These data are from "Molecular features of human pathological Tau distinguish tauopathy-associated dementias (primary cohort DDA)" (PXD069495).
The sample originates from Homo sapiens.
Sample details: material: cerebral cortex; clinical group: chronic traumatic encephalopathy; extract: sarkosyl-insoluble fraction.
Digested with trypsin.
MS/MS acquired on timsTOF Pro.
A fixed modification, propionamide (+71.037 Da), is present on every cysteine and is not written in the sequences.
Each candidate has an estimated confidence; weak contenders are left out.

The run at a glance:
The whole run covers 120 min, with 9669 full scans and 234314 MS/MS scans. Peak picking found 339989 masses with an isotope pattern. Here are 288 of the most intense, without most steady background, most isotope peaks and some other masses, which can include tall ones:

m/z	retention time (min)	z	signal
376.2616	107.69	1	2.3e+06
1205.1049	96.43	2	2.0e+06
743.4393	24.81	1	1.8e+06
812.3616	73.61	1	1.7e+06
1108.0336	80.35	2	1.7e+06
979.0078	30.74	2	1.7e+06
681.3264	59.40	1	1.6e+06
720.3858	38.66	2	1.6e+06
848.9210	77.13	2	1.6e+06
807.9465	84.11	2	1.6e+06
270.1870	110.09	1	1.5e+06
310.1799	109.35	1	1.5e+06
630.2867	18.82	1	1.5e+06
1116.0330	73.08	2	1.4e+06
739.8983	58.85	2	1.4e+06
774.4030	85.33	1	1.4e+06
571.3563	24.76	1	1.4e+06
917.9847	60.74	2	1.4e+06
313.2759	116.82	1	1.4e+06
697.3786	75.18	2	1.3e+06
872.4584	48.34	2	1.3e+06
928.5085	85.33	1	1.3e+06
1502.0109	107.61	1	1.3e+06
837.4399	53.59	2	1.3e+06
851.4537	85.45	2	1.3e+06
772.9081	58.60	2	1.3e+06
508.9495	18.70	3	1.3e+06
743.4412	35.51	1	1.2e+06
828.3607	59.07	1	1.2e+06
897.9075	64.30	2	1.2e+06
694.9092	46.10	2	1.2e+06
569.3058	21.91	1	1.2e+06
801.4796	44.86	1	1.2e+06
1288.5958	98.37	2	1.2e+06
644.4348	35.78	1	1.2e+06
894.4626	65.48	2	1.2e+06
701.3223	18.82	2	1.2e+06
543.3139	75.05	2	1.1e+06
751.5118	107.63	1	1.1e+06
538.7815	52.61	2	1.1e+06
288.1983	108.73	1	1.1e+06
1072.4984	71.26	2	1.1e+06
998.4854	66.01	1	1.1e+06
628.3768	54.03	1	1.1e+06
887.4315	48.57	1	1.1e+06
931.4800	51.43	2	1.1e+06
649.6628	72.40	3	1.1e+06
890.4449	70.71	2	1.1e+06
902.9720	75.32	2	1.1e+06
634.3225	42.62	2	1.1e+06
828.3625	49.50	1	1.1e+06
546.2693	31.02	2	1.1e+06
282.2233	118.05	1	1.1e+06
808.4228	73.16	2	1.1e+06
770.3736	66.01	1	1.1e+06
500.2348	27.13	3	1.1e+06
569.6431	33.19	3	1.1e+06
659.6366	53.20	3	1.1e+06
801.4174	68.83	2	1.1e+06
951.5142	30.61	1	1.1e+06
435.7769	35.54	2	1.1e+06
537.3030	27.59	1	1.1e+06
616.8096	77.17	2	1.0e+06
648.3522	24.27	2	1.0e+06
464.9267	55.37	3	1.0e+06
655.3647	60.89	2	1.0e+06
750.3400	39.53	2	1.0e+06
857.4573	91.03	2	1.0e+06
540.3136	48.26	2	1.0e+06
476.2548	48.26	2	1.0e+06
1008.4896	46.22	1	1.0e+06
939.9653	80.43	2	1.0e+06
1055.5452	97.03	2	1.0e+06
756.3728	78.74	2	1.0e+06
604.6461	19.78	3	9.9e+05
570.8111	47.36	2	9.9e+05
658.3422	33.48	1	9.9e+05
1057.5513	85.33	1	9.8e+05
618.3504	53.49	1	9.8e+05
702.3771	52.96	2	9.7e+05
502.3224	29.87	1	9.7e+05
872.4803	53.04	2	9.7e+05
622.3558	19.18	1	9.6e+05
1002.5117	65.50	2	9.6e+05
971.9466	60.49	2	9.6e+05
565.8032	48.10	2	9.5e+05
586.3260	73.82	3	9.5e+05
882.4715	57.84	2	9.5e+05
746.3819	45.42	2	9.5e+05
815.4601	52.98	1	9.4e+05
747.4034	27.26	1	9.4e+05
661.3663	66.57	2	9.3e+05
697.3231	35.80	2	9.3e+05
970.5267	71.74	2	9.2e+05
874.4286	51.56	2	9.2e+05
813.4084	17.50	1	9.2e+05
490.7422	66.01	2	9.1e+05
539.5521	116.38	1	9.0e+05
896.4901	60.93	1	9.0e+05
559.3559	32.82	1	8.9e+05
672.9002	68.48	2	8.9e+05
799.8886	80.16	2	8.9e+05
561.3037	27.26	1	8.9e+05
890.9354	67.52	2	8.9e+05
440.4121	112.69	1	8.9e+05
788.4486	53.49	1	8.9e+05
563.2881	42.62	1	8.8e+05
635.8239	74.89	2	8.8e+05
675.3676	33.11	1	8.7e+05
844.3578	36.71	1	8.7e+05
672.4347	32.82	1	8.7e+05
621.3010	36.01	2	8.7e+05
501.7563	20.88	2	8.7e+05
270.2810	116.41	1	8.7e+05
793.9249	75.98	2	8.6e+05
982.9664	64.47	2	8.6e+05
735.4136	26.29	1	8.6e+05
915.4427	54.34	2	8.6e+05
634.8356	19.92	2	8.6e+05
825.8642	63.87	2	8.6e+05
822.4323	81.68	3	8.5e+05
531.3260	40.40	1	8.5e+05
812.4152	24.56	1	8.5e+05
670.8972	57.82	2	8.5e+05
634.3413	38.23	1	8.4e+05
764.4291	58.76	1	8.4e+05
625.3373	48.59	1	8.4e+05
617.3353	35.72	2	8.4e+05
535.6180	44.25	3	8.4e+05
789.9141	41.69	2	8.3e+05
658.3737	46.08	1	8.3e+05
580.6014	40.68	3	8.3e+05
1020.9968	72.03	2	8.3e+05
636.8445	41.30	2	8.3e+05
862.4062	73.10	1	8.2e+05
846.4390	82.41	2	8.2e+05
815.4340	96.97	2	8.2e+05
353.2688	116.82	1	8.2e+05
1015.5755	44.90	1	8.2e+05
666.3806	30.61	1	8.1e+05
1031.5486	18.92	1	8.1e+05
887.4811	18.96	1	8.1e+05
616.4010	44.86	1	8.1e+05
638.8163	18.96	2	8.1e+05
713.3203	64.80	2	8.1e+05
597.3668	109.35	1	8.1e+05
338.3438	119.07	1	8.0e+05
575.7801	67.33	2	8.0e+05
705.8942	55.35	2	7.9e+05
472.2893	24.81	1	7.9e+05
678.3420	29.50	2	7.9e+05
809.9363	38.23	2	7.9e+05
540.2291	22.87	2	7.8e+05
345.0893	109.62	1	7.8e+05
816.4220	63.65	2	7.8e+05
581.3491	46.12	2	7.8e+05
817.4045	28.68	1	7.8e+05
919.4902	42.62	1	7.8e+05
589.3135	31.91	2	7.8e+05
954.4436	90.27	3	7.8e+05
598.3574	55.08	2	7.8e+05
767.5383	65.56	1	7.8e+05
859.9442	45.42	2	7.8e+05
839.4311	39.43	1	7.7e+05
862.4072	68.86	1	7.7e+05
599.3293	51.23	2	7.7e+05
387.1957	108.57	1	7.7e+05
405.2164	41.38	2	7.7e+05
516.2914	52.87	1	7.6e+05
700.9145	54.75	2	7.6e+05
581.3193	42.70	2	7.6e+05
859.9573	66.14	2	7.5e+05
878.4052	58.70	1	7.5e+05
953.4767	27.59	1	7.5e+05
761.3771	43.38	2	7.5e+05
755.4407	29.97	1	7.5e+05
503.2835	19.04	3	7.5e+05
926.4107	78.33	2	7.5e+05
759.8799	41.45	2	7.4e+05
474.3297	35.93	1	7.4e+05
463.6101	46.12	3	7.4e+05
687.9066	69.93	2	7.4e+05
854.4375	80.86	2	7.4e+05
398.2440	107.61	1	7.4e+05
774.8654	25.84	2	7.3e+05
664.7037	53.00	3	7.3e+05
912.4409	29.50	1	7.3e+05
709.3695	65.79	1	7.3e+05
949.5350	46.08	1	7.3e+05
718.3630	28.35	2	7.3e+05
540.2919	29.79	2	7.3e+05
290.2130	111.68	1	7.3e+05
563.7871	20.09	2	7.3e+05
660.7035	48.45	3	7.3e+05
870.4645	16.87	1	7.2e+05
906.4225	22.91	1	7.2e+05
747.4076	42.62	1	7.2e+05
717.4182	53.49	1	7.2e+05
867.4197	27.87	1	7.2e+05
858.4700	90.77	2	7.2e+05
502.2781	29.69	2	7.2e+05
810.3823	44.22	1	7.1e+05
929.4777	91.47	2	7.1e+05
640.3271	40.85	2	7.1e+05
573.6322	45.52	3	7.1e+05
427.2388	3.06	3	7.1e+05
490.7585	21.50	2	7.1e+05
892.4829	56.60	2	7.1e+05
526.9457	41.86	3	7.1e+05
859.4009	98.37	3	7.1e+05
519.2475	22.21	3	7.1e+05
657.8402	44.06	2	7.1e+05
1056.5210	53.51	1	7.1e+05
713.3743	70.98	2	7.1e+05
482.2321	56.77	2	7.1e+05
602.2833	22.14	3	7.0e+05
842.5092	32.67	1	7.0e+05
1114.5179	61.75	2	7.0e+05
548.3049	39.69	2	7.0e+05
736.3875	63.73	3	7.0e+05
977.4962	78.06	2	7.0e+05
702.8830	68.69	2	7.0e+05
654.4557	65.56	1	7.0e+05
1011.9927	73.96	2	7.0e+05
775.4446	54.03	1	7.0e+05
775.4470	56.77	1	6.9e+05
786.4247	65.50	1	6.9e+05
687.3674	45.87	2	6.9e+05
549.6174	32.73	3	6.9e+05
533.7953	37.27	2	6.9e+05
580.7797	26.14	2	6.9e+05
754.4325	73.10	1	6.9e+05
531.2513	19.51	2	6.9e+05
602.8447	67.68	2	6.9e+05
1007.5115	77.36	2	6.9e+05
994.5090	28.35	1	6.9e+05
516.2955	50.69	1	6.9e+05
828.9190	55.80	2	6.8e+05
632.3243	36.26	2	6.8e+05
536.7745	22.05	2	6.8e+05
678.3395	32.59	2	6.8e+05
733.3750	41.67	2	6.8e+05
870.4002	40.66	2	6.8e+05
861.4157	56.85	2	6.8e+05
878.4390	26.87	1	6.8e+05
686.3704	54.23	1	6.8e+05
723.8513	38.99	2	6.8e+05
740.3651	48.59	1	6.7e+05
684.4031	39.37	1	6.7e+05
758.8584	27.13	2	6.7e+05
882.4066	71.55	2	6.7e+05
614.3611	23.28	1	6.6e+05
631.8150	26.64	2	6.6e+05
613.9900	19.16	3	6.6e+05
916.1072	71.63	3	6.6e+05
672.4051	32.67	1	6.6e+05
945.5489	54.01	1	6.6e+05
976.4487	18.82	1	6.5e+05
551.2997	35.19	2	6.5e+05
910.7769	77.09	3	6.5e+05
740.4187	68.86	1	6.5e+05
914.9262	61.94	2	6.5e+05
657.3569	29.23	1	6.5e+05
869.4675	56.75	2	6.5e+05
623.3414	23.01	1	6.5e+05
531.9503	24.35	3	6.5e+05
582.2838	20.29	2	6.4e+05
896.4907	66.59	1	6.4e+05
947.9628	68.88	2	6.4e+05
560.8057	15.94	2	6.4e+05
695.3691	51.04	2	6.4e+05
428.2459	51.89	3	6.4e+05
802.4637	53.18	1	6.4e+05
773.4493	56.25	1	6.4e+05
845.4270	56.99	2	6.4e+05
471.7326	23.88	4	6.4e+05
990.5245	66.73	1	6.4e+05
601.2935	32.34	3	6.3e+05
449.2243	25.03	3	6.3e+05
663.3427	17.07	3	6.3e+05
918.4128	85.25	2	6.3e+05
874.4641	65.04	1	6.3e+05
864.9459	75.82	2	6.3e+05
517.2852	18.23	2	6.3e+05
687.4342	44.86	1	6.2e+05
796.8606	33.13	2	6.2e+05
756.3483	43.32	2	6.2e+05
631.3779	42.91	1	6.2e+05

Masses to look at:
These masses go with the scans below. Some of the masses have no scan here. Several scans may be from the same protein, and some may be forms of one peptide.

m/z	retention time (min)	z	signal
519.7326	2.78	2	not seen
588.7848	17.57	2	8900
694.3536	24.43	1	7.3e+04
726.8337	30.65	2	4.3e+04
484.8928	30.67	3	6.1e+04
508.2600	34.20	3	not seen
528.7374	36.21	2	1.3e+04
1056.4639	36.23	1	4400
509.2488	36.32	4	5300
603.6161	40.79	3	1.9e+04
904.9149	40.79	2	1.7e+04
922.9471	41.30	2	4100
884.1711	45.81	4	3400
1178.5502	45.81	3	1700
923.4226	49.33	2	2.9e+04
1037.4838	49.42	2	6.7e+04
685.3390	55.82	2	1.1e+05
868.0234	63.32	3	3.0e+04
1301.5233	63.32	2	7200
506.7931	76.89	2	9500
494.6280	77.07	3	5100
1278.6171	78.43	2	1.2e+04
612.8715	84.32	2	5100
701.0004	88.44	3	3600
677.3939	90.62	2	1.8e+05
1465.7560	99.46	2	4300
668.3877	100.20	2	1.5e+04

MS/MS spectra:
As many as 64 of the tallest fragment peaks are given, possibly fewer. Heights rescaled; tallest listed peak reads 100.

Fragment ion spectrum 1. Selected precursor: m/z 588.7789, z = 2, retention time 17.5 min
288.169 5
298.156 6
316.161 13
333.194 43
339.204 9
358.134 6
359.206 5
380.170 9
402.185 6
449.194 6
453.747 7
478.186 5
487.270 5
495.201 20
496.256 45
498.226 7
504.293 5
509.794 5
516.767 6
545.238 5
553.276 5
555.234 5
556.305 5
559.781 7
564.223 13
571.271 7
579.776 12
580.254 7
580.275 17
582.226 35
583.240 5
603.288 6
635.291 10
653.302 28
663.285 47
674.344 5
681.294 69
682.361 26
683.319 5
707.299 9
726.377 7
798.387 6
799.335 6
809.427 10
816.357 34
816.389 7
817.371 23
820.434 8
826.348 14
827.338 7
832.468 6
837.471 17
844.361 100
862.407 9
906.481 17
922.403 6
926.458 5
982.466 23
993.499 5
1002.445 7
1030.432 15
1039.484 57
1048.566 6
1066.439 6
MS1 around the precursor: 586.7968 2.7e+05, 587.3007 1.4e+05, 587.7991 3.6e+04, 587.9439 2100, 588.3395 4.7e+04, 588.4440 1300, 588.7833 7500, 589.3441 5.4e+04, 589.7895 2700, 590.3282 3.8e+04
Assignments: {"333.19": "y2 +WK", "496.26": "y3 +Y", "682.36": "y5 +SV", "982.47": "y8 +GQD", "1039.48": "y9 +G", "380.17": "b4", "495.20": "b5 +D", "582.23": "b6 +S", "681.29": "b7 +V", "844.36": "b8 +Y", "1030.43": "b9 +W", "316.16": "y2-NH3", "564.22": "b6-H2O", "663.29": "b7-H2O", "826.35": "b8-H2O", "827.34": "b8-NH3", "653.30": "a7", "1002.45": "a9", "579.78": "precursor-H2O(2+)", "580.25": "precursor-NH3(2+)", "358.13": "internal-GGQD", "580.28": "precursor-H2O(2+) 13C"}
ID: HGGQDSVYWK - firm

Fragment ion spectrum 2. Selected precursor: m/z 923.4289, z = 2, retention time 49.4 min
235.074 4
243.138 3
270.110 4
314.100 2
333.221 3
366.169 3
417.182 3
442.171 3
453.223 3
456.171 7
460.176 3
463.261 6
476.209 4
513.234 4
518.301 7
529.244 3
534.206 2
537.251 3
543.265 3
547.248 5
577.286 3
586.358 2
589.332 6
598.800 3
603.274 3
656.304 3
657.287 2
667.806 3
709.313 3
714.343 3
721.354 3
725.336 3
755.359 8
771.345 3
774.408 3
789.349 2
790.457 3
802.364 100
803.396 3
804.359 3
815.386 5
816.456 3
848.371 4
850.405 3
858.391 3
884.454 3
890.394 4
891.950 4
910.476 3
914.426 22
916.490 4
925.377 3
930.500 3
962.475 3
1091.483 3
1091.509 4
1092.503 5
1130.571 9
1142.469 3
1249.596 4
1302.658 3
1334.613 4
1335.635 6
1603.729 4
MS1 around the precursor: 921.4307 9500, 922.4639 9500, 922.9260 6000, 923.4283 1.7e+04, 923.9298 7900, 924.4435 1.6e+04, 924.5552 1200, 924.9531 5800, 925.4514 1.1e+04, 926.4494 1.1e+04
Assignments: {"577.29": "y5", "714.34": "y6 +H", "815.39": "y7 +T", "962.48": "y8 +F", "1091.51": "y9 +E", "1334.61": "y12 +SGV", "667.81": "y12(2+)", "725.34": "y13(2+) +D", "1603.73": "y15 +PG", "802.36": "y15(2+)", "243.14": "b2 +EL", "755.36": "b8", "537.25": "y9-H2O(2+)", "850.41": "y16-NH3(2+)", "914.43": "precursor-H2O(2+)", "270.11": "internal-PGD", "513.23": "internal-PGDSGV"}
ID: ELPGDSGVEFTHDESVK - firm

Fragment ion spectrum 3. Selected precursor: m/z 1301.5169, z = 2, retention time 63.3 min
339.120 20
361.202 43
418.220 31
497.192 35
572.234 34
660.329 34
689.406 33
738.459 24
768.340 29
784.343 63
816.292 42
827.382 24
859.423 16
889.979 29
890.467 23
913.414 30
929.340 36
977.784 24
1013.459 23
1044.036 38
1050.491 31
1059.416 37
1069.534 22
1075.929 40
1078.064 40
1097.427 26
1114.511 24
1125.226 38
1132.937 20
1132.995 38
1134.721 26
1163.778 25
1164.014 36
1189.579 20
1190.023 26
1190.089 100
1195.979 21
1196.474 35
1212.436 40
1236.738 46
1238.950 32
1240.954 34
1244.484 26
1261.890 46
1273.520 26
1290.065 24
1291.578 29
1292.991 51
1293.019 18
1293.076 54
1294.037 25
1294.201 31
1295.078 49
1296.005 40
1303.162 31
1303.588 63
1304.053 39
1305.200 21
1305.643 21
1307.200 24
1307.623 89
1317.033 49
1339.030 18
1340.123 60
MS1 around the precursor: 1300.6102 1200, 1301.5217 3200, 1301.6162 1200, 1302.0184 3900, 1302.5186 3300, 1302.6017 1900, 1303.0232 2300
Assignments: {"361.20": "y2 +WR", "418.22": "y3 +G", "784.34": "y7", "1195.98": "y20(2+)", "1244.48": "y21(2+) +P", "816.29": "b7", "1097.43": "b10-H2O", "1293.02": "precursor-NH3(2+)", "1196.47": "y20(2+) 13C"}
ID: NPCGEEDLEGWCDVEHGGDGWR - good

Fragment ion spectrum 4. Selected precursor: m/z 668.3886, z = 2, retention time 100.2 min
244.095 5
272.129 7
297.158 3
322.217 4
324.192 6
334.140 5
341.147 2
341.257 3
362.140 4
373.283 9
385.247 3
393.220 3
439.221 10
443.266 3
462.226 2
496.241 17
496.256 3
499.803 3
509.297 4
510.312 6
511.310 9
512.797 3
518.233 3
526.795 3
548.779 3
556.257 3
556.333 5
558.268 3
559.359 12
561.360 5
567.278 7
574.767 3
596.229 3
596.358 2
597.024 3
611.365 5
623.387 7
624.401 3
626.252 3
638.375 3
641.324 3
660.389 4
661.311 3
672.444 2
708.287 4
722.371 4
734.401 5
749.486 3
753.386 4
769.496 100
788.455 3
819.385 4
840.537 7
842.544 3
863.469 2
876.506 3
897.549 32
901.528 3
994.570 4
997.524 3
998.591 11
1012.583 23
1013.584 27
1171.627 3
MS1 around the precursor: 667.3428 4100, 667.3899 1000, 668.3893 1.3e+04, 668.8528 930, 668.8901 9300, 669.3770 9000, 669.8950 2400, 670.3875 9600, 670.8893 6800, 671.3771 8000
Assignments: {"373.28": "y3 +LLK", "559.36": "y4 +W", "672.44": "y5 +L", "769.50": "y6 +P", "385.25": "y6(2+)", "840.54": "y7 +A", "897.55": "y8 +G", "1012.58": "y9 +D", "556.33": "y10(2+) +V", "324.19": "b3 +[Glu->pyro-Glu]-ELV", "439.22": "b4 +D", "496.24": "b5 +G", "567.28": "b6 +A", "994.57": "y9-H2O", "341.15": "internal-DGAP", "510.31": "internal-PLWL", "623.39": "internal-PLWLL", "1013.58": "y9 13C"}
ID: [Glu->pyro-Glu]-ELVDGAPLWLLK - fair

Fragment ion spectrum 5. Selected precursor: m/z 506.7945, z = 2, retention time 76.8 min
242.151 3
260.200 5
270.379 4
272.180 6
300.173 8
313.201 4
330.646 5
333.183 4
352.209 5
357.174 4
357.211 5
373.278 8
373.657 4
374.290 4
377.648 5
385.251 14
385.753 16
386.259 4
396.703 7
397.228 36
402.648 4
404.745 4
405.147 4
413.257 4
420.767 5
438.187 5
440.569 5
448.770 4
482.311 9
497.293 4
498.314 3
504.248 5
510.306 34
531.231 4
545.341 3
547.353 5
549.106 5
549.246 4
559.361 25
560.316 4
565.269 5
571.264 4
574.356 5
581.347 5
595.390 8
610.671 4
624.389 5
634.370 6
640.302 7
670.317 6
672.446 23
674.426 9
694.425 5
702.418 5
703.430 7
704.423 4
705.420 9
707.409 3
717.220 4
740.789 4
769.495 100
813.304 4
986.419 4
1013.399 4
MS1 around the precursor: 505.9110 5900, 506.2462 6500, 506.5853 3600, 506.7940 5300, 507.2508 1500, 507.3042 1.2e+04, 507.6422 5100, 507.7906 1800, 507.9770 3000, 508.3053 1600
Assignments: {"260.20": "y2 +LK", "373.28": "y3 +L", "559.36": "y4 +W", "672.45": "y5 +L", "769.50": "y6 +P", "385.25": "y6(2+)", "420.77": "y7(2+) +A", "640.30": "b6", "510.31": "internal-PLWL"}
ID: DGAPLWLLK - firm

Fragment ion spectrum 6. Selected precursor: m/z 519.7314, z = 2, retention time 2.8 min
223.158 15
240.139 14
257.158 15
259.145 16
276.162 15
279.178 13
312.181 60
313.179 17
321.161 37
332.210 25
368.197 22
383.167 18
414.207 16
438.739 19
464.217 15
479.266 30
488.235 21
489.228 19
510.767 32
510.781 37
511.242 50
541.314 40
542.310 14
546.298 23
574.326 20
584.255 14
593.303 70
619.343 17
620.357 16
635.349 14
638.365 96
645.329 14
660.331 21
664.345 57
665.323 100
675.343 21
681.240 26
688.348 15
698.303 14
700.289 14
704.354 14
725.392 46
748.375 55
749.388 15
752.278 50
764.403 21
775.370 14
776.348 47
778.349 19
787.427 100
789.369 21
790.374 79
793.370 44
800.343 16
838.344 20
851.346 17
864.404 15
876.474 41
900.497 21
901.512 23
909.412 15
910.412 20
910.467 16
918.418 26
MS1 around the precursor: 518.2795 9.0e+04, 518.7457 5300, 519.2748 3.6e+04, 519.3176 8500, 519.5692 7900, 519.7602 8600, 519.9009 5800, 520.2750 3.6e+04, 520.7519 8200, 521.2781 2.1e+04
Assignments: {"321.16": "y2 +CK", "665.32": "y5 +GCI", "793.37": "y6 +Q", "864.40": "y7 +A", "776.35": "y6-NH3", "700.29": "b6-H2O"}
ID: CAQGCICK - good

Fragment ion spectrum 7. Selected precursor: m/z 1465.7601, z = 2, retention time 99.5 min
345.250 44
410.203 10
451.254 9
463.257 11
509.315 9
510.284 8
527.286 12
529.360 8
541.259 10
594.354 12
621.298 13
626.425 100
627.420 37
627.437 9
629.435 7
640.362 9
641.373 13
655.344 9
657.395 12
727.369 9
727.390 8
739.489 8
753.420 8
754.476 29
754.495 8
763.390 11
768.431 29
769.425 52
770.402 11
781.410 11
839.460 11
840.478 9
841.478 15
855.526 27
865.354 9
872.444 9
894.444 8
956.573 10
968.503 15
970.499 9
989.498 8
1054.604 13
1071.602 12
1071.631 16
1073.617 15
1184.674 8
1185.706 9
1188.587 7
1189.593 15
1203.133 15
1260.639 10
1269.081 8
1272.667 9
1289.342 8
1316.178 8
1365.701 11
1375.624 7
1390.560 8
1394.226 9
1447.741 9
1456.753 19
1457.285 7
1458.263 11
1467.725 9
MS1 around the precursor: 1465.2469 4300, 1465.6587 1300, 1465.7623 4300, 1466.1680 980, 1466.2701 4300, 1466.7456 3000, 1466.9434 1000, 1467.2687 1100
Assignments: {"345.25": "y3 +VVK", "626.43": "y6 +PAI", "754.48": "y7 +Q", "855.53": "y8 +T", "956.57": "y9 +T", "1071.60": "y10 +D", "1184.67": "y11 +L", "1316.18": "y23(2+)", "1365.70": "y24(2+) +V", "527.29": "b5", "640.36": "b6 +L", "768.43": "b7 +Q", "839.46": "b8 +A", "968.50": "b9 +E", "1188.59": "b11 +GY", "769.43": "y14-H2O(2+)", "1456.75": "precursor-NH3(2+)", "1189.59": "b11 13C"}
ID: AQVIDLQAEGYWEELLDTTQPAIVVK as its M+1 isotope - good

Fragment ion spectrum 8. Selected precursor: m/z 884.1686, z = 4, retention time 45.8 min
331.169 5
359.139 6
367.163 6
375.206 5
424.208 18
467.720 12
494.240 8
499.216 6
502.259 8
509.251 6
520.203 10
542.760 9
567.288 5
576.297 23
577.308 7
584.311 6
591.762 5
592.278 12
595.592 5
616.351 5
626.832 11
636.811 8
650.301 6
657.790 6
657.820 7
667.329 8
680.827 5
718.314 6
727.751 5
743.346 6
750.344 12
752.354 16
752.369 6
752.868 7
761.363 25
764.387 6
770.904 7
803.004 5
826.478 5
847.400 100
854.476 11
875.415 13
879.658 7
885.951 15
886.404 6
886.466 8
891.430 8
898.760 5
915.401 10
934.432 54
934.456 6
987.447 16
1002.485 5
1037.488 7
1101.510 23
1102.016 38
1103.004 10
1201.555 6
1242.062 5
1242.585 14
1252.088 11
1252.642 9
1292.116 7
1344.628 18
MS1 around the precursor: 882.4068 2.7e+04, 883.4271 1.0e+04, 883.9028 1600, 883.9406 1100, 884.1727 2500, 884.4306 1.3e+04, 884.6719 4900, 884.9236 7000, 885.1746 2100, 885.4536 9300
Assignments: {"576.30": "y6", "750.34": "y7 +C", "847.40": "y8 +P", "424.21": "y8(2+)", "934.43": "y9 +S", "467.72": "y9(2+)", "761.36": "b6", "987.45": "b8 +PE", "494.24": "b8(2+)", "542.76": "b9(2+) +P", "891.43": "b16(2+)", "1101.51": "b20(2+)", "367.16": "y7-NH3(2+)", "657.82": "y13-H2O(2+)", "743.35": "b6-H2O", "1242.06": "b23-H2O(2+)", "1242.59": "b23-NH3(2+)", "1292.12": "b24-NH3(2+)", "879.66": "precursor-H2O(4+)", "359.14": "internal-SPC", "1102.02": "b20(2+) 13C"}
ID: YRPENTPEPVSTSVSHYGAEPTTVSPCPSSSAK - good

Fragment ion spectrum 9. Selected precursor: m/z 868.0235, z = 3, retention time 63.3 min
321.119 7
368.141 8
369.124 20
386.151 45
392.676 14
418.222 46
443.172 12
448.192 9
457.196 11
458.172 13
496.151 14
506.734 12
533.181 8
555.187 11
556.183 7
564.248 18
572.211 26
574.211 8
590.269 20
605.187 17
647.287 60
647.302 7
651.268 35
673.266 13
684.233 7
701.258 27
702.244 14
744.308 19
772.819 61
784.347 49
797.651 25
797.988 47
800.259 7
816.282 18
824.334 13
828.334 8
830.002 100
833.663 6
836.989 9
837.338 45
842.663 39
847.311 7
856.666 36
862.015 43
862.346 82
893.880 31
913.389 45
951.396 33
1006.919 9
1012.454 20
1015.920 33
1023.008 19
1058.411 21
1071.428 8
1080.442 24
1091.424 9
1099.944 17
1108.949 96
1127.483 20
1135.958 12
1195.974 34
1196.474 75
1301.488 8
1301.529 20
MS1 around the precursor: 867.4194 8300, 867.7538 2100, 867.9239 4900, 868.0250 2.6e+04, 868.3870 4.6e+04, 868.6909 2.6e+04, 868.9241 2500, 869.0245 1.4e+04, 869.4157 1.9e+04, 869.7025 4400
The same neutral mass as scan 3, in a different charge state and at about the same time. Shared peaks include that scan's b7, y3, y7 and y20(2+).
Assignments: {"418.22": "y3 +GWR", "590.27": "y5 +GD", "647.29": "y6 +G", "784.35": "y7 +H", "392.68": "y7(2+)", "913.39": "y8 +E", "457.20": "y8(2+)", "1012.45": "y9 +V", "506.73": "y9(2+)", "1127.48": "y10 +D", "564.25": "y10(2+)", "651.27": "y11(2+) +C", "744.31": "y12(2+) +W", "772.82": "y13(2+) +G", "837.34": "y14(2+) +E", "893.88": "y15(2+) +L", "951.40": "y16(2+) +D", "1015.92": "y17(2+) +E", "1080.44": "y18(2+) +E", "1108.95": "y19(2+) +G", "1195.97": "y20(2+) +C", "797.65": "y20(3+)", "830.00": "y21(3+) +P", "386.15": "b3 +NPC", "443.17": "b4 +G", "572.21": "b5 +E", "701.26": "b6 +E", "816.28": "b7 +D", "1058.41": "b9 +LE", "448.19": "y8-H2O(2+)", "828.33": "y14-H2O(2+)", "1006.92": "y17-H2O(2+)", "1071.43": "y18-H2O(2+)", "1099.94": "y19-H2O(2+)", "368.14": "b3-H2O", "369.12": "b3-NH3", "555.19": "b5-NH3", "684.23": "b6-NH3", "862.02": "precursor-H2O(3+)", "862.35": "precursor-NH3(3+)", "458.17": "internal-PCGE", "533.18": "internal-GWCD", "702.24": "internal-PCGEED", "797.99": "y20(3+) 13C", "1196.47": "y20(2+) 13C"}
ID: NPCGEEDLEGWCDVEHGGDGWR - firm

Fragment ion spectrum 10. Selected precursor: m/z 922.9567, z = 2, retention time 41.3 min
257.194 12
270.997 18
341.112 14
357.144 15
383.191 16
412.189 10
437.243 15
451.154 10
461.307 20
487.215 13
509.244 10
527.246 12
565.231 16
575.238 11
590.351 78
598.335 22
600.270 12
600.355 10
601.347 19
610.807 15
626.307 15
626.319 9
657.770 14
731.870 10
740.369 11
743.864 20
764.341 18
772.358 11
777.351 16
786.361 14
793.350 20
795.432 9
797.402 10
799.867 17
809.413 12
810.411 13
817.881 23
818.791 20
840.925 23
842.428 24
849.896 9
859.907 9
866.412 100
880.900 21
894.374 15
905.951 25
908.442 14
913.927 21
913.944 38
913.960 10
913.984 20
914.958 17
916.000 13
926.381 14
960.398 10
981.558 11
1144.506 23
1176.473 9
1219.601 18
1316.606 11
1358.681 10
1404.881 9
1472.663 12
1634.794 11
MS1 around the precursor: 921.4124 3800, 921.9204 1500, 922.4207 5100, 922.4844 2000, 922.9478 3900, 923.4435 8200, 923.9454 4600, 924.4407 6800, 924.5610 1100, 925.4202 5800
Assignments: {"461.31": "y4", "590.35": "y5 +E", "842.43": "y7 +HD", "1219.60": "y10 +EFT", "731.87": "y13(2+) +SGV", "1634.79": "y15 +GD", "817.88": "y15(2+)", "866.41": "y16(2+) +P", "383.19": "b4", "527.25": "b6 +SG", "626.32": "b7 +V", "849.90": "b16(2+)", "1358.68": "y12-NH3", "509.24": "b6-H2O", "913.94": "precursor-H2O(2+)"}
ID: LPGDSGVEFTHDESVKK - firm

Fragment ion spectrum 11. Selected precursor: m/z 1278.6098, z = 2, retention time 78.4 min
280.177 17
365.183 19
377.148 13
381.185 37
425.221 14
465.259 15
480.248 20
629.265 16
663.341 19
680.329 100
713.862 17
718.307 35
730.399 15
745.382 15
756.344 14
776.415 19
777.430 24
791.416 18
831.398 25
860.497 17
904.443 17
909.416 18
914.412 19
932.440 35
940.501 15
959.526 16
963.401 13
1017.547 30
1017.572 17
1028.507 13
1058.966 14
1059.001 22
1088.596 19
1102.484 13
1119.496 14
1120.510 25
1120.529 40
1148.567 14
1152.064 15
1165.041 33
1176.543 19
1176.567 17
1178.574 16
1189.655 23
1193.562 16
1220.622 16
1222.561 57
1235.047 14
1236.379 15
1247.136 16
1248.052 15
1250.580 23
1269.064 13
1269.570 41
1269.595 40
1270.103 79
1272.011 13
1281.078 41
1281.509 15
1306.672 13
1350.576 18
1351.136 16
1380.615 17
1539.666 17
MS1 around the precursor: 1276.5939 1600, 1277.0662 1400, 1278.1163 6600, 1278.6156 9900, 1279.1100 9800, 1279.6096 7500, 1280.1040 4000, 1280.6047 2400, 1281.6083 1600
Assignments: {"680.33": "y6", "1222.56": "y12", "1380.62": "y14 +GT", "756.34": "y15(2+) +M", "718.31": "b6", "831.40": "b7 +I", "932.44": "b8 +T", "1176.57": "b10 +LM", "914.41": "b8-H2O", "904.44": "a8", "1148.57": "a10", "1269.60": "precursor-H2O(2+)", "1270.10": "precursor-NH3(2+)"}
ID: TIDCDVITLMGTPSGTAEPYDGTK - good

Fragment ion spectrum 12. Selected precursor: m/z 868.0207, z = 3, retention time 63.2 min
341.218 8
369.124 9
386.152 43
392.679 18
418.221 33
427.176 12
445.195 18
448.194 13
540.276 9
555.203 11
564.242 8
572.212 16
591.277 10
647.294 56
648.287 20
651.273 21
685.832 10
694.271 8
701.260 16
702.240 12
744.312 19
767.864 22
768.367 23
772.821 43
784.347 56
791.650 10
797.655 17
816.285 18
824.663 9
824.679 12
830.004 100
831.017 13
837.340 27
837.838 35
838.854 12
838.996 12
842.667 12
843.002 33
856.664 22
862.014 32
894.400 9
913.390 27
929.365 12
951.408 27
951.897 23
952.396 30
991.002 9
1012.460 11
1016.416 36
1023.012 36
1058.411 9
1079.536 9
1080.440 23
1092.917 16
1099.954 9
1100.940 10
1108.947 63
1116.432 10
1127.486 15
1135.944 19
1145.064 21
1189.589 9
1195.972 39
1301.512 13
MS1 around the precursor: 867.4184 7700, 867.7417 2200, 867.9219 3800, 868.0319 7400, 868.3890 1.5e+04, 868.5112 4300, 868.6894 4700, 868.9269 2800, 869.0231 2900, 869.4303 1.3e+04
The same precursor as scan 9 and at about the same time. Shared peaks include scan 9's y13(2+), y14(2+), y16(2+), y18(2+), y19(2+), y20(2+), y20(3+) and y21(3+).
Assignments: {"418.22": "y3 +GWR", "647.29": "y6 +GGD", "784.35": "y7 +H", "392.68": "y7(2+)", "913.39": "y8 +E", "1012.46": "y9 +V", "1127.49": "y10 +D", "564.24": "y10(2+)", "651.27": "y11(2+) +C", "744.31": "y12(2+) +W", "772.82": "y13(2+) +G", "837.34": "y14(2+) +E", "951.41": "y16(2+) +DL", "1080.44": "y18(2+) +EE", "1108.95": "y19(2+) +G", "1195.97": "y20(2+) +C", "797.66": "y20(3+)", "830.00": "y21(3+) +P", "386.15": "b3 +NPC", "572.21": "b5 +GE", "701.26": "b6 +E", "816.29": "b7 +D", "929.37": "b8 +L", "1058.41": "b9 +E", "1301.51": "b11 +GW", "1092.92": "b19(2+)", "448.19": "y8-H2O(2+)", "1099.95": "y19-H2O(2+)", "369.12": "b3-NH3", "862.01": "precursor-H2O(3+)", "702.24": "internal-PCGEED", "837.84": "y14(2+) 13C"}
ID: NPCGEEDLEGWCDVEHGGDGWR - firm

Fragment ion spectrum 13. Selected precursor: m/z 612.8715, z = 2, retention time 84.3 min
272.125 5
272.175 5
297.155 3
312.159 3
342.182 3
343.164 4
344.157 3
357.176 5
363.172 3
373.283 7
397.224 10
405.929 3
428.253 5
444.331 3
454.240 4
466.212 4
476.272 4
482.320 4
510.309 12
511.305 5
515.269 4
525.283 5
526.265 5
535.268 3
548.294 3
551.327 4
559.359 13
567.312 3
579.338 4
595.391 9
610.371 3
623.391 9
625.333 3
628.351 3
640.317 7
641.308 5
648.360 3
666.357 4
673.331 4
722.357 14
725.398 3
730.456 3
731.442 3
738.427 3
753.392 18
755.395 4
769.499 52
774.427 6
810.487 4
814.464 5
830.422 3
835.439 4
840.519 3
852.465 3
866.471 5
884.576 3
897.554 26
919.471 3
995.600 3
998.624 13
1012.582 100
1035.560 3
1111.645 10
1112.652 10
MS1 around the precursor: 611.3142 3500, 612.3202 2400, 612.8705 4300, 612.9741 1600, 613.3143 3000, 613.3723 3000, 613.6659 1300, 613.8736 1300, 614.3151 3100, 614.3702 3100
Compared with scan 5, this peptide measures about 212.15 Da heavier. The peaks in common include that scan's y3, y4 and y6. Moved by the same mass: that scan's b6 to 852.47 (b8 here).
Assignments: {"373.28": "y3 +LLK", "559.36": "y4 +W", "769.50": "y6 +PL", "840.52": "y7 +A", "897.55": "y8 +G", "1012.58": "y9 +D", "1111.65": "y10 +V", "852.47": "b8", "648.36": "b7-H2O", "272.13": "internal-VDG", "343.16": "internal-VDGA", "397.22": "internal-PLW", "510.31": "internal-PLWL", "623.39": "internal-PLWLL", "1112.65": "y10 13C"}
ID: LVDGAPLWLLK - firm

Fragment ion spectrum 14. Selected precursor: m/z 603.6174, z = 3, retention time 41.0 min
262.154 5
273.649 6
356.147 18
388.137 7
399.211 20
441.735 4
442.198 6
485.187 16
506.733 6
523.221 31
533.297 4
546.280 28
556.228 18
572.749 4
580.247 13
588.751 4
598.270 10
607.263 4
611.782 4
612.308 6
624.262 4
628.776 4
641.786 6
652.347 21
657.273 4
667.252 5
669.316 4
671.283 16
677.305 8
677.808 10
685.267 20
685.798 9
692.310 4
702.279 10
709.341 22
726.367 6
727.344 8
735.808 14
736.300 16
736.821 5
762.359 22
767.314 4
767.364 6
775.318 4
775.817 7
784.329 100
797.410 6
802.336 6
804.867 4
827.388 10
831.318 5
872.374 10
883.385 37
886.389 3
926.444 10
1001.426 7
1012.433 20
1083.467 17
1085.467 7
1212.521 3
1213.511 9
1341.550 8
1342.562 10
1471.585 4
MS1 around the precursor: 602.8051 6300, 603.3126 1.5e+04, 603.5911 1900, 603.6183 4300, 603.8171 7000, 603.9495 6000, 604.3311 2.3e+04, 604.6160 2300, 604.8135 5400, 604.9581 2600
Assignments: {"262.15": "y2 +SR", "399.21": "y3 +H", "546.28": "y4 +F", "709.34": "y5 +Y", "883.39": "y6 +C", "442.20": "y6(2+)", "1012.43": "y7 +E", "1083.47": "y8 +A", "1212.52": "y9 +E", "1341.55": "y10 +E", "671.28": "y10(2+)", "735.81": "y11(2+) +E", "784.33": "y12(2+) +P", "523.22": "y12(3+)", "726.37": "b6", "797.41": "b7 +A", "926.44": "b8 +E", "692.31": "y5-NH3", "775.32": "y12-H2O(2+)", "775.82": "y12-NH3(2+)", "356.15": "internal-PEE", "388.14": "internal-EEE", "485.19": "internal-CYF", "556.23": "internal-PEEEA", "685.27": "internal-PEEEAE", "1342.56": "y10 13C"}
ID: KLPEEEAECYFHSR - firm

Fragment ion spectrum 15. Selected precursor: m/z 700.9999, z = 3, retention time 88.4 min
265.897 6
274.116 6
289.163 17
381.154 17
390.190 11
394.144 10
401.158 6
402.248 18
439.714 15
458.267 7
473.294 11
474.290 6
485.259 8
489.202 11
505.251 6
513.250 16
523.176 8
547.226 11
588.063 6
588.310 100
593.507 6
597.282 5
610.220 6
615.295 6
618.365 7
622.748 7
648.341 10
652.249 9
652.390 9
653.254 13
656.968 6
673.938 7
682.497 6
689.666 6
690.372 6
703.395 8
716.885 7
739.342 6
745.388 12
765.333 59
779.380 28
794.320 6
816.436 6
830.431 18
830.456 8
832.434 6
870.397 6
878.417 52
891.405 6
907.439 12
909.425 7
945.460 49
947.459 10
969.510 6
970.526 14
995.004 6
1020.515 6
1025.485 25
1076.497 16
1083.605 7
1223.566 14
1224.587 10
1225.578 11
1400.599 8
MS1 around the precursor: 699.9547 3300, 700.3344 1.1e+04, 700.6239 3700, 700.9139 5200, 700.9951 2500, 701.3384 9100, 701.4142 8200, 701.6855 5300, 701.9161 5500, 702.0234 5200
Assignments: {"289.16": "y3 +GGR", "402.25": "y4 +I", "588.31": "y6 +DA", "830.43": "y8 +EI", "945.46": "y9 +D", "1076.50": "y10 +M", "1223.57": "y11 +F", "381.15": "b3 +DHQ", "652.25": "b5 +PC", "765.33": "b6 +I", "878.42": "b7 +I", "439.71": "b7(2+)", "1025.49": "b8 +F", "513.25": "b8(2+)", "1400.60": "b11 +MDE", "394.14": "internal-FMD", "489.20": "internal-MDEI"}
ID: DHQPCIIFMDEIDAIGGR - firm

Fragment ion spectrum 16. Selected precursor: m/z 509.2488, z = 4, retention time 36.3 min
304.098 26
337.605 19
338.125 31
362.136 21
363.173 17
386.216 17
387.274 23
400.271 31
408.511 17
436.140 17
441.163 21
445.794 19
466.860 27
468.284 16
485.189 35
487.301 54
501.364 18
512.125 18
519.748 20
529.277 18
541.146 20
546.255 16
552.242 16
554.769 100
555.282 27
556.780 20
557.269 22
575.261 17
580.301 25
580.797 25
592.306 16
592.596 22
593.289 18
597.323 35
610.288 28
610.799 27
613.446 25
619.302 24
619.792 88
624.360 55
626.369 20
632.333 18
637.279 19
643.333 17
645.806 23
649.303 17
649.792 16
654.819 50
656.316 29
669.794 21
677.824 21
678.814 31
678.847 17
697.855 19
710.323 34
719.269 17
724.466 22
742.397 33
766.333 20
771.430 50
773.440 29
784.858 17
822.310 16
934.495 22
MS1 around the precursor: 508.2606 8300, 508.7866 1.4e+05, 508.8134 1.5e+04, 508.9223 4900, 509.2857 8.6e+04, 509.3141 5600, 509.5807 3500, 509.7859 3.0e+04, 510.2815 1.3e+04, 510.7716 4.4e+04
Against scan 14, the neutral mass is about 225.14 Da heavier. Moved by the same mass, divided by the ion's charge: scan 14's y2 to 487.30 (y4 here), y3 to 624.36 (y5 here), y4 to 771.43 (y6 here), y5 to 934.50 (y7 here), y6(2+) to 554.77 (y8(2+) here).
Assignments: {"400.27": "y3 +RPK", "487.30": "y4 +S", "624.36": "y5 +H", "771.43": "y6 +F", "386.22": "y6(2+)", "934.50": "y7 +Y", "554.77": "y8(2+) +C", "619.30": "y9(2+) +E", "654.82": "y10(2+) +A", "468.28": "b4", "597.32": "b5 +E", "546.26": "y8-NH3(2+)", "610.29": "y9-H2O(2+)", "645.81": "y10-H2O(2+)", "710.32": "y11-H2O(2+)", "580.30": "b5-NH3", "485.19": "internal-CYF"}
ID: KLPEEEAECYFHSRPK - firm

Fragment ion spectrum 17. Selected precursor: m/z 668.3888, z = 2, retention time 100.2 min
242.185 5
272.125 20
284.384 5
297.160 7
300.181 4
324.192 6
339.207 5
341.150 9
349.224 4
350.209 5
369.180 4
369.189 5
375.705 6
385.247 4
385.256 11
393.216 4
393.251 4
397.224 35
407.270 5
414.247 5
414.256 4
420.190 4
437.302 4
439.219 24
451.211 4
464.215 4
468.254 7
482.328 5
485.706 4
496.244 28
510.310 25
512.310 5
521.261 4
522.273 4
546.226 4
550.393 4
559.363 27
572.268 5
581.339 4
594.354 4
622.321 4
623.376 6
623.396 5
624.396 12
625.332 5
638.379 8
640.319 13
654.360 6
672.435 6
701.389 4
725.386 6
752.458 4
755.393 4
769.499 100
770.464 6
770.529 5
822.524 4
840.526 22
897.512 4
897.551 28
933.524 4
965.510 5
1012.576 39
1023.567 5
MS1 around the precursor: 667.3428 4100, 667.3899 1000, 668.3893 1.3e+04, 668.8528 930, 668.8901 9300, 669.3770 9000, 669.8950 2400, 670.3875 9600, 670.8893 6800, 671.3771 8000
Relative to scan 13, the neutral mass is about 111.03 Da heavier. Recurring here: scan 13's y4, y6, y7, y8 and y9.
Assignments: {"559.36": "y4", "672.44": "y5 +L", "769.50": "y6 +P", "385.26": "y6(2+)", "840.53": "y7 +A", "897.55": "y8 +G", "1012.58": "y9 +D", "324.19": "b3 +[Glu->pyro-Glu]-ELV", "439.22": "b4 +D", "496.24": "b5 +G", "242.19": "y2-H2O", "752.46": "y6-NH3", "272.13": "internal-VDG", "397.22": "internal-PLW", "510.31": "internal-PLWL", "623.40": "internal-PLWLL"}
ID: [Glu->pyro-Glu]-ELVDGAPLWLLK - fair

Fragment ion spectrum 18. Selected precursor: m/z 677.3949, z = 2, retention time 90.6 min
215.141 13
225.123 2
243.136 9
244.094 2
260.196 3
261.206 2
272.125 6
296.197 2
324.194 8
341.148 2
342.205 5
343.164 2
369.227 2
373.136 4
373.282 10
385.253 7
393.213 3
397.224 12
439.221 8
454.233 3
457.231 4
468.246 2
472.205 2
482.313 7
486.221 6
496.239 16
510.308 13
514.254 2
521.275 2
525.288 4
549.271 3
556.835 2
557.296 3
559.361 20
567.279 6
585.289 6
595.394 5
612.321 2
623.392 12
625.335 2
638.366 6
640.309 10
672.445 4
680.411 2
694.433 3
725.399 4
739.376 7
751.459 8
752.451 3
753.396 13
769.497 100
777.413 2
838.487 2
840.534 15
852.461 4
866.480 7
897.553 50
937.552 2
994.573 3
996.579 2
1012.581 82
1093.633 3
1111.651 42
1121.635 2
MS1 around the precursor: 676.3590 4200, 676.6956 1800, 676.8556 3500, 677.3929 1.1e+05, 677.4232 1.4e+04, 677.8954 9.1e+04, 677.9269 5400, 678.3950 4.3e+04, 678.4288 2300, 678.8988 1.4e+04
Against scan 13, this peptide measures about 129.05 Da heavier. Recurring here: that scan's y3, y4, y6, y7, y8, y9 and y10.
Assignments: {"260.20": "y2 +LK", "373.28": "y3 +L", "559.36": "y4 +W", "672.45": "y5 +L", "769.50": "y6 +P", "385.25": "y6(2+)", "840.53": "y7 +A", "897.55": "y8 +G", "1012.58": "y9 +D", "1111.65": "y10 +V", "243.14": "b2 +EL", "342.21": "b3 +V", "457.23": "b4 +D", "514.25": "b5 +G", "585.29": "b6 +A", "994.57": "y9-H2O", "1093.63": "y10-H2O", "225.12": "b2-H2O", "324.19": "b3-H2O", "439.22": "b4-H2O", "496.24": "b5-H2O", "567.28": "b6-H2O", "777.41": "b8-H2O", "215.14": "a2", "557.30": "a6", "244.09": "internal-DGA", "272.13": "internal-VDG", "341.15": "internal-DGAP", "343.16": "internal-VDGA", "397.22": "internal-PLW", "510.31": "internal-PLWL", "623.39": "internal-PLWLL"}
ID: ELVDGAPLWLLK - firm

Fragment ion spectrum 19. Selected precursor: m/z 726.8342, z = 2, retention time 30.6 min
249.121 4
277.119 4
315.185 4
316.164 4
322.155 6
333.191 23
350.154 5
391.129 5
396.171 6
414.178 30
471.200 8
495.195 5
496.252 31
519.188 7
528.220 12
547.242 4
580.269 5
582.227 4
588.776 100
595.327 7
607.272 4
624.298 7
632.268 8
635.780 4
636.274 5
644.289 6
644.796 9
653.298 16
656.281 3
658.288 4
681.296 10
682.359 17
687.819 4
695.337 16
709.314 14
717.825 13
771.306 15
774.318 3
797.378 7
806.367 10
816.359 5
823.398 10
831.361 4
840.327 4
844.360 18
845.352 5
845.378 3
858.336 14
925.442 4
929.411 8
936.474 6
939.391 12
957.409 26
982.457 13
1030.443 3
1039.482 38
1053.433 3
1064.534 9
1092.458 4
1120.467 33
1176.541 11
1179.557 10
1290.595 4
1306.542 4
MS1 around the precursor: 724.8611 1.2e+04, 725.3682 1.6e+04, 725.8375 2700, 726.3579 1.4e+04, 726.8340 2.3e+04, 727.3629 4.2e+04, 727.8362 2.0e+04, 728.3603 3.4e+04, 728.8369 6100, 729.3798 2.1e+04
Against scan 1, the neutral mass is about 276.11 Da heavier. The peaks in common include scan 1's y2, y3, y5, y8 and y9. Moved by the same mass: that scan's b4 to 656.28 (b6 here), b5 to 771.31 (b7 here), b6 to 858.34 (b8 here), b7 to 957.41 (b9 here), b8 to 1120.47 (b10 here).
Assignments: {"333.19": "y2 +WK", "496.25": "y3 +Y", "595.33": "y4 +V", "682.36": "y5 +S", "797.38": "y6 +D", "925.44": "y7 +Q", "982.46": "y8 +G", "1039.48": "y9 +G", "1176.54": "y10 +H", "588.78": "y10(2+)", "653.30": "y11(2+) +E", "277.12": "b2 +FE", "414.18": "b3 +H", "471.20": "b4 +G", "528.22": "b5 +G", "656.28": "b6 +Q", "771.31": "b7 +D", "858.34": "b8 +S", "957.41": "b9 +V", "1120.47": "b10 +Y", "1306.54": "b11 +W", "316.16": "y2-NH3", "580.27": "y10-NH3(2+)", "644.29": "y11-H2O(2+)", "396.17": "b3-H2O", "840.33": "b8-H2O", "939.39": "b9-H2O", "249.12": "a2", "929.41": "a9", "717.83": "precursor-H2O(2+)", "644.80": "y11-H2O(2+) 13C"}
ID: FEHGGQDSVYWK - firm

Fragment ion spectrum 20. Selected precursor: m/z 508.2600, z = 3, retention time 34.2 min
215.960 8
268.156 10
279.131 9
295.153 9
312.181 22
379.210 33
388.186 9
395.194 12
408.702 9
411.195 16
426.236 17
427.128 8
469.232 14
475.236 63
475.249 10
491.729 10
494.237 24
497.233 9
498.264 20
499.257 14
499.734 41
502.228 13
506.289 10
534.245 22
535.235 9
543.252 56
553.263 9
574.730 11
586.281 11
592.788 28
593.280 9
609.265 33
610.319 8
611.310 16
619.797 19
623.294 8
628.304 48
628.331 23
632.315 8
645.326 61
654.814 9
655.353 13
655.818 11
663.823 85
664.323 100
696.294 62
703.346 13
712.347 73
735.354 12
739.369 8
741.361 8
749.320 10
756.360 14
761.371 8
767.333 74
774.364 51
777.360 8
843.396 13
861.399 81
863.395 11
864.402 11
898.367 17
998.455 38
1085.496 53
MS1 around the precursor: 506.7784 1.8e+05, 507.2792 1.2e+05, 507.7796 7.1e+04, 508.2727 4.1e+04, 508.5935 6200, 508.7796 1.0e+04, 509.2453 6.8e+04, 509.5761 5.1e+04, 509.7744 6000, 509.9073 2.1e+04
Assignments: {"312.18": "y2 +HR", "498.26": "y3 +W", "645.33": "y4 +F", "774.36": "y5 +E", "861.40": "y6 +S", "998.46": "y7 +H", "499.73": "y7(2+)", "1085.50": "y8 +S", "543.25": "y8(2+)", "592.79": "y9(2+) +V", "628.30": "y10(2+) +A", "663.82": "y11(2+) +A", "712.35": "y12(2+) +P", "475.24": "y12(3+)", "295.15": "y2-NH3", "756.36": "y5-H2O", "843.40": "y6-H2O", "534.25": "y8-H2O(2+)", "619.80": "y10-NH3(2+)", "654.81": "y11-H2O(2+)", "703.35": "y12-H2O(2+)", "426.24": "internal-PAAVS", "664.32": "y11(2+) 13C"}
ID: VPAAVSHSEFWHR - firm

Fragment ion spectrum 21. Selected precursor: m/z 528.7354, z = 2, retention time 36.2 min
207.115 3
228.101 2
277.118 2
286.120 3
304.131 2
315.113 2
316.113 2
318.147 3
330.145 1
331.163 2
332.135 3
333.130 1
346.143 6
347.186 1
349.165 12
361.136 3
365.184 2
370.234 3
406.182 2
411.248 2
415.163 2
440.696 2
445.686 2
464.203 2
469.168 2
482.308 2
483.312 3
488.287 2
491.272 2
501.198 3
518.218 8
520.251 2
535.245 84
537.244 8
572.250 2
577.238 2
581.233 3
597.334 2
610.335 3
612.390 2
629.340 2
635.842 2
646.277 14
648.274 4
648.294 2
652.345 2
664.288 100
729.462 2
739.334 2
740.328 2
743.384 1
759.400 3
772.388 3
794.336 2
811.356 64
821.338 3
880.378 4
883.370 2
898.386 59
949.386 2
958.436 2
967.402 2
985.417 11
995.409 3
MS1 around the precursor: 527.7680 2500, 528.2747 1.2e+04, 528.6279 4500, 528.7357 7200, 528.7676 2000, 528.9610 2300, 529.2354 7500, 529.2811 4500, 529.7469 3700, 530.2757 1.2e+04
Assignments: {"349.17": "y2 +CR", "535.25": "y3 +W", "664.29": "y4 +E", "811.36": "y5 +F", "406.18": "y5(2+)", "898.39": "y6 +S", "985.42": "y7 +S", "332.14": "y2-NH3", "518.22": "y3-NH3", "646.28": "y4-H2O", "794.34": "y5-NH3", "880.38": "y6-H2O", "440.70": "y6-H2O(2+)", "967.40": "y7-H2O", "228.10": "b3-H2O", "277.12": "internal-FE", "361.14": "internal-WC"}
ID: ASSFEWCR - firm

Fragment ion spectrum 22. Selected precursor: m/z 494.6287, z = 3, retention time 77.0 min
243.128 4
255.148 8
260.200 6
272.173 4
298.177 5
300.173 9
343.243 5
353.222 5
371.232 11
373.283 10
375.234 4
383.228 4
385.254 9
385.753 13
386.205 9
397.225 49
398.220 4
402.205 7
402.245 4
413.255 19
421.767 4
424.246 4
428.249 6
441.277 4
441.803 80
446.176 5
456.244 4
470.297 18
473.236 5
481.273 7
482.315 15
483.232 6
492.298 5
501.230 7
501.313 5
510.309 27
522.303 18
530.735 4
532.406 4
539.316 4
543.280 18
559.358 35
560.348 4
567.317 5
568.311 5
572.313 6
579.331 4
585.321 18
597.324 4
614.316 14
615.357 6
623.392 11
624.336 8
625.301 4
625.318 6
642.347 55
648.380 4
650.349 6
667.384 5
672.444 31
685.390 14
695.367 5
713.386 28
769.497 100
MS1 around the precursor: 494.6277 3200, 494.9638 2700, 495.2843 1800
Relative to scan 18, the neutral mass is about 128.09 Da heavier. The peaks in common include scan 18's y2, y3, y4, y5, y6 and y6(2+). Shifted by that mass: that scan's b2 to 371.23 (b3 here), b3 to 470.30 (b4 here), b4 to 585.32 (b5 here), b5 to 642.35 (b6 here), b6 to 713.39 (b7 here).
Assignments: {"260.20": "y2 +LK", "373.28": "y3 +L", "559.36": "y4 +W", "672.44": "y5 +L", "769.50": "y6 +P", "385.25": "y6(2+)", "371.23": "b3 +KEL", "470.30": "b4 +V", "585.32": "b5 +D", "642.35": "b6 +G", "713.39": "b7 +A", "353.22": "b3-H2O", "567.32": "b5-H2O", "624.34": "b6-H2O", "625.32": "b6-NH3", "695.37": "b7-H2O", "685.39": "a7", "300.17": "internal-LW", "397.23": "internal-PLW", "413.26": "internal-LWL", "510.31": "internal-PLWL", "623.39": "internal-PLWLL"}
ID: KELVDGAPLWLLK - firm

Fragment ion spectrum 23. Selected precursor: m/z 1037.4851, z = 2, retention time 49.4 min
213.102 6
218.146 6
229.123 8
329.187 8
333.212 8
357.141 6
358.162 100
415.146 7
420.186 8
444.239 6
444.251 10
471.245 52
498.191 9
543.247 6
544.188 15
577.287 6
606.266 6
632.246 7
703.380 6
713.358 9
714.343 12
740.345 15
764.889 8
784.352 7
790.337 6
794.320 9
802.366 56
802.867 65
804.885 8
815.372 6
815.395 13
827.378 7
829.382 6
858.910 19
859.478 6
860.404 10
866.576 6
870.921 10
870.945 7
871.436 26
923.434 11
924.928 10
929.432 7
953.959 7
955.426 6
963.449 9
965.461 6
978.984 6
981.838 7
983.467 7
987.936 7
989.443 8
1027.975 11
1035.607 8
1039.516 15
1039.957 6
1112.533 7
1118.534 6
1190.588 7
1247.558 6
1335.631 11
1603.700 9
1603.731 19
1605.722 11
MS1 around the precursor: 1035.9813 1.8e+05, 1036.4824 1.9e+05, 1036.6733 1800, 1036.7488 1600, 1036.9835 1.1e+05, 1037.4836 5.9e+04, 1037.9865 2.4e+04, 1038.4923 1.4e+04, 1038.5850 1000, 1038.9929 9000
Relative to scan 2, the neutral mass is about 228.11 Da heavier. Shared peaks include scan 2's y5, y6, y7, y15 and y15(2+). Moved by the same mass: scan 2's b2 to 471.25 (b4 here), b8 to 983.47 (b10 here), y8 to 1190.59 (y10 here).
Assignments: {"333.21": "y3 +SVK", "577.29": "y5 +DE", "714.34": "y6 +H", "815.40": "y7 +T", "1190.59": "y10 +VEF", "1603.73": "y15", "802.37": "y15(2+)", "858.91": "y16(2+) +L", "923.43": "y17(2+) +E", "987.94": "y18(2+) +E", "229.12": "b2 +VE", "358.16": "b3 +E", "471.25": "b4 +L", "740.35": "b7 +PGD", "827.38": "b8 +S", "983.47": "b10 +GV", "444.25": "y4-H2O", "965.46": "b10-H2O", "955.43": "b18-H2O(2+)", "357.14": "internal-PGDS", "802.87": "y15(2+) 13C"}
ID: VEELPGDSGVEFTHDESVK - firm

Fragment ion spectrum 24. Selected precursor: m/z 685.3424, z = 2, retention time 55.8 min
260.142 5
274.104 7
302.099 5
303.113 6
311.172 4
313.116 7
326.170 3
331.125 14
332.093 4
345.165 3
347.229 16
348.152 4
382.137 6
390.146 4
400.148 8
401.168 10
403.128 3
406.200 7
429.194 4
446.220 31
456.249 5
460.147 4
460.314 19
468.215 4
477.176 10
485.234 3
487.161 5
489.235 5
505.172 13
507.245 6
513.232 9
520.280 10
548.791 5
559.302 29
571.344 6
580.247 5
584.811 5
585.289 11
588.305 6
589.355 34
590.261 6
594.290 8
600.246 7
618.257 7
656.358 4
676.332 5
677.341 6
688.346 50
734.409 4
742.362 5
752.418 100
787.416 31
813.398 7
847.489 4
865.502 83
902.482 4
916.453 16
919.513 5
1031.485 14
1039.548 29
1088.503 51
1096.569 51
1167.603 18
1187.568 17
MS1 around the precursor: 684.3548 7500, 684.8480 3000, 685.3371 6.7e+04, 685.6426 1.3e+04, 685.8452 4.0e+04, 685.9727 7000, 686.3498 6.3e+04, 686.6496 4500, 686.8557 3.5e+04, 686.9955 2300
Assignments: {"347.23": "y3 +TVK", "460.31": "y4 +L", "589.36": "y5 +E", "752.42": "y6 +Y", "865.50": "y7 +L", "1039.55": "y8 +C", "520.28": "y8(2+)", "1096.57": "y9 +G", "548.79": "y9(2+)", "1167.60": "y10 +A", "274.10": "b3 +SDA", "331.13": "b4 +G", "505.17": "b5 +C", "618.26": "b6 +L", "571.34": "y5-H2O", "734.41": "y6-H2O", "847.49": "y7-H2O", "313.12": "b4-H2O", "487.16": "b5-H2O", "600.25": "b6-H2O", "477.18": "a5", "590.26": "a6", "676.33": "precursor-H2O(2+)", "303.11": "internal-AGC", "406.20": "internal-LYE", "507.25": "internal-YELT", "580.25": "internal-CLYE"}
ID: SDAGCLYELTVK - firm

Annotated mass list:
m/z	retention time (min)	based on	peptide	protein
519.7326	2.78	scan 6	CAQGCICK	MT2A (or a close relative)
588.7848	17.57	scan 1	HGGQDSVYWK	FBXO2
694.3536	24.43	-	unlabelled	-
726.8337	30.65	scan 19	FEHGGQDSVYWK	FBXO2
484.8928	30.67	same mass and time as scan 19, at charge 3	FEHGGQDSVYWK	FBXO2
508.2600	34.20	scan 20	VPAAVSHSEFWHR	BSDC1
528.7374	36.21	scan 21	ASSFEWCR	FBXO2
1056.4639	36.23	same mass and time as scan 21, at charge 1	ASSFEWCR	FBXO2
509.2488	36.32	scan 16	KLPEEEAECYFHSRPK	PNPO
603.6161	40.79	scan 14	KLPEEEAECYFHSR	PNPO
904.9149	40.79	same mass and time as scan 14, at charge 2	KLPEEEAECYFHSR	PNPO
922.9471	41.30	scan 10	LPGDSGVEFTHDESVKK	FBXO2
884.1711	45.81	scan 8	YRPENTPEPVSTSVSHYGAEPTTVSPCPSSSAK	YES1
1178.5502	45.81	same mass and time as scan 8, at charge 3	YRPENTPEPVSTSVSHYGAEPTTVSPCPSSSAK	YES1
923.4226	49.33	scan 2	ELPGDSGVEFTHDESVK	FBXO2
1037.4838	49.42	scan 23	VEELPGDSGVEFTHDESVK	FBXO2
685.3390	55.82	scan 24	SDAGCLYELTVK	FBXO2
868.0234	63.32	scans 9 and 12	NPCGEEDLEGWCDVEHGGDGWR	FBXO2
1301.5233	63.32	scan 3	NPCGEEDLEGWCDVEHGGDGWR	FBXO2
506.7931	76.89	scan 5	DGAPLWLLK	FBXO2
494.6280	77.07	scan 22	KELVDGAPLWLLK	FBXO2
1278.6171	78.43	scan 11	TIDCDVITLMGTPSGTAEPYDGTK	BSDC1
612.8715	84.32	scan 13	LVDGAPLWLLK	FBXO2
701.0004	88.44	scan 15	DHQPCIIFMDEIDAIGGR	PSMC6
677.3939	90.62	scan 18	ELVDGAPLWLLK	FBXO2
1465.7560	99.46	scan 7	AQVIDLQAEGYWEELLDTTQPAIVVK as its M+1 isotope	FBXO2
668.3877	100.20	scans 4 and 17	[Glu->pyro-Glu]-ELVDGAPLWLLK (uncertain)	FBXO2, if the peptide is right

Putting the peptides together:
- Scans 1, 2, 3, 5, 7, 9, 10, 12, 13, 18, 19, 21, 22, 23 and 24: 13 peptides of F-box only protein 2 (FBXO2, Q9UK22). These scans cover residues 79-91, 126-167, 170-177, 179-204, 211-222 and 269-280 of its 296 residues. Scans 4 and 17 may belong here too.
- Scans 11 and 20: 2 peptides of BSD domain-containing protein 1 (BSDC1, Q9NW68). These scans cover residues 96-119 and 177-189 of its 430 residues.
- Scans 14 and 16: 2 peptides of Pyridoxine-5'-phosphate oxidase (PNPO, Q9NVS9). These scans cover residues 148-163 of its 261 residues.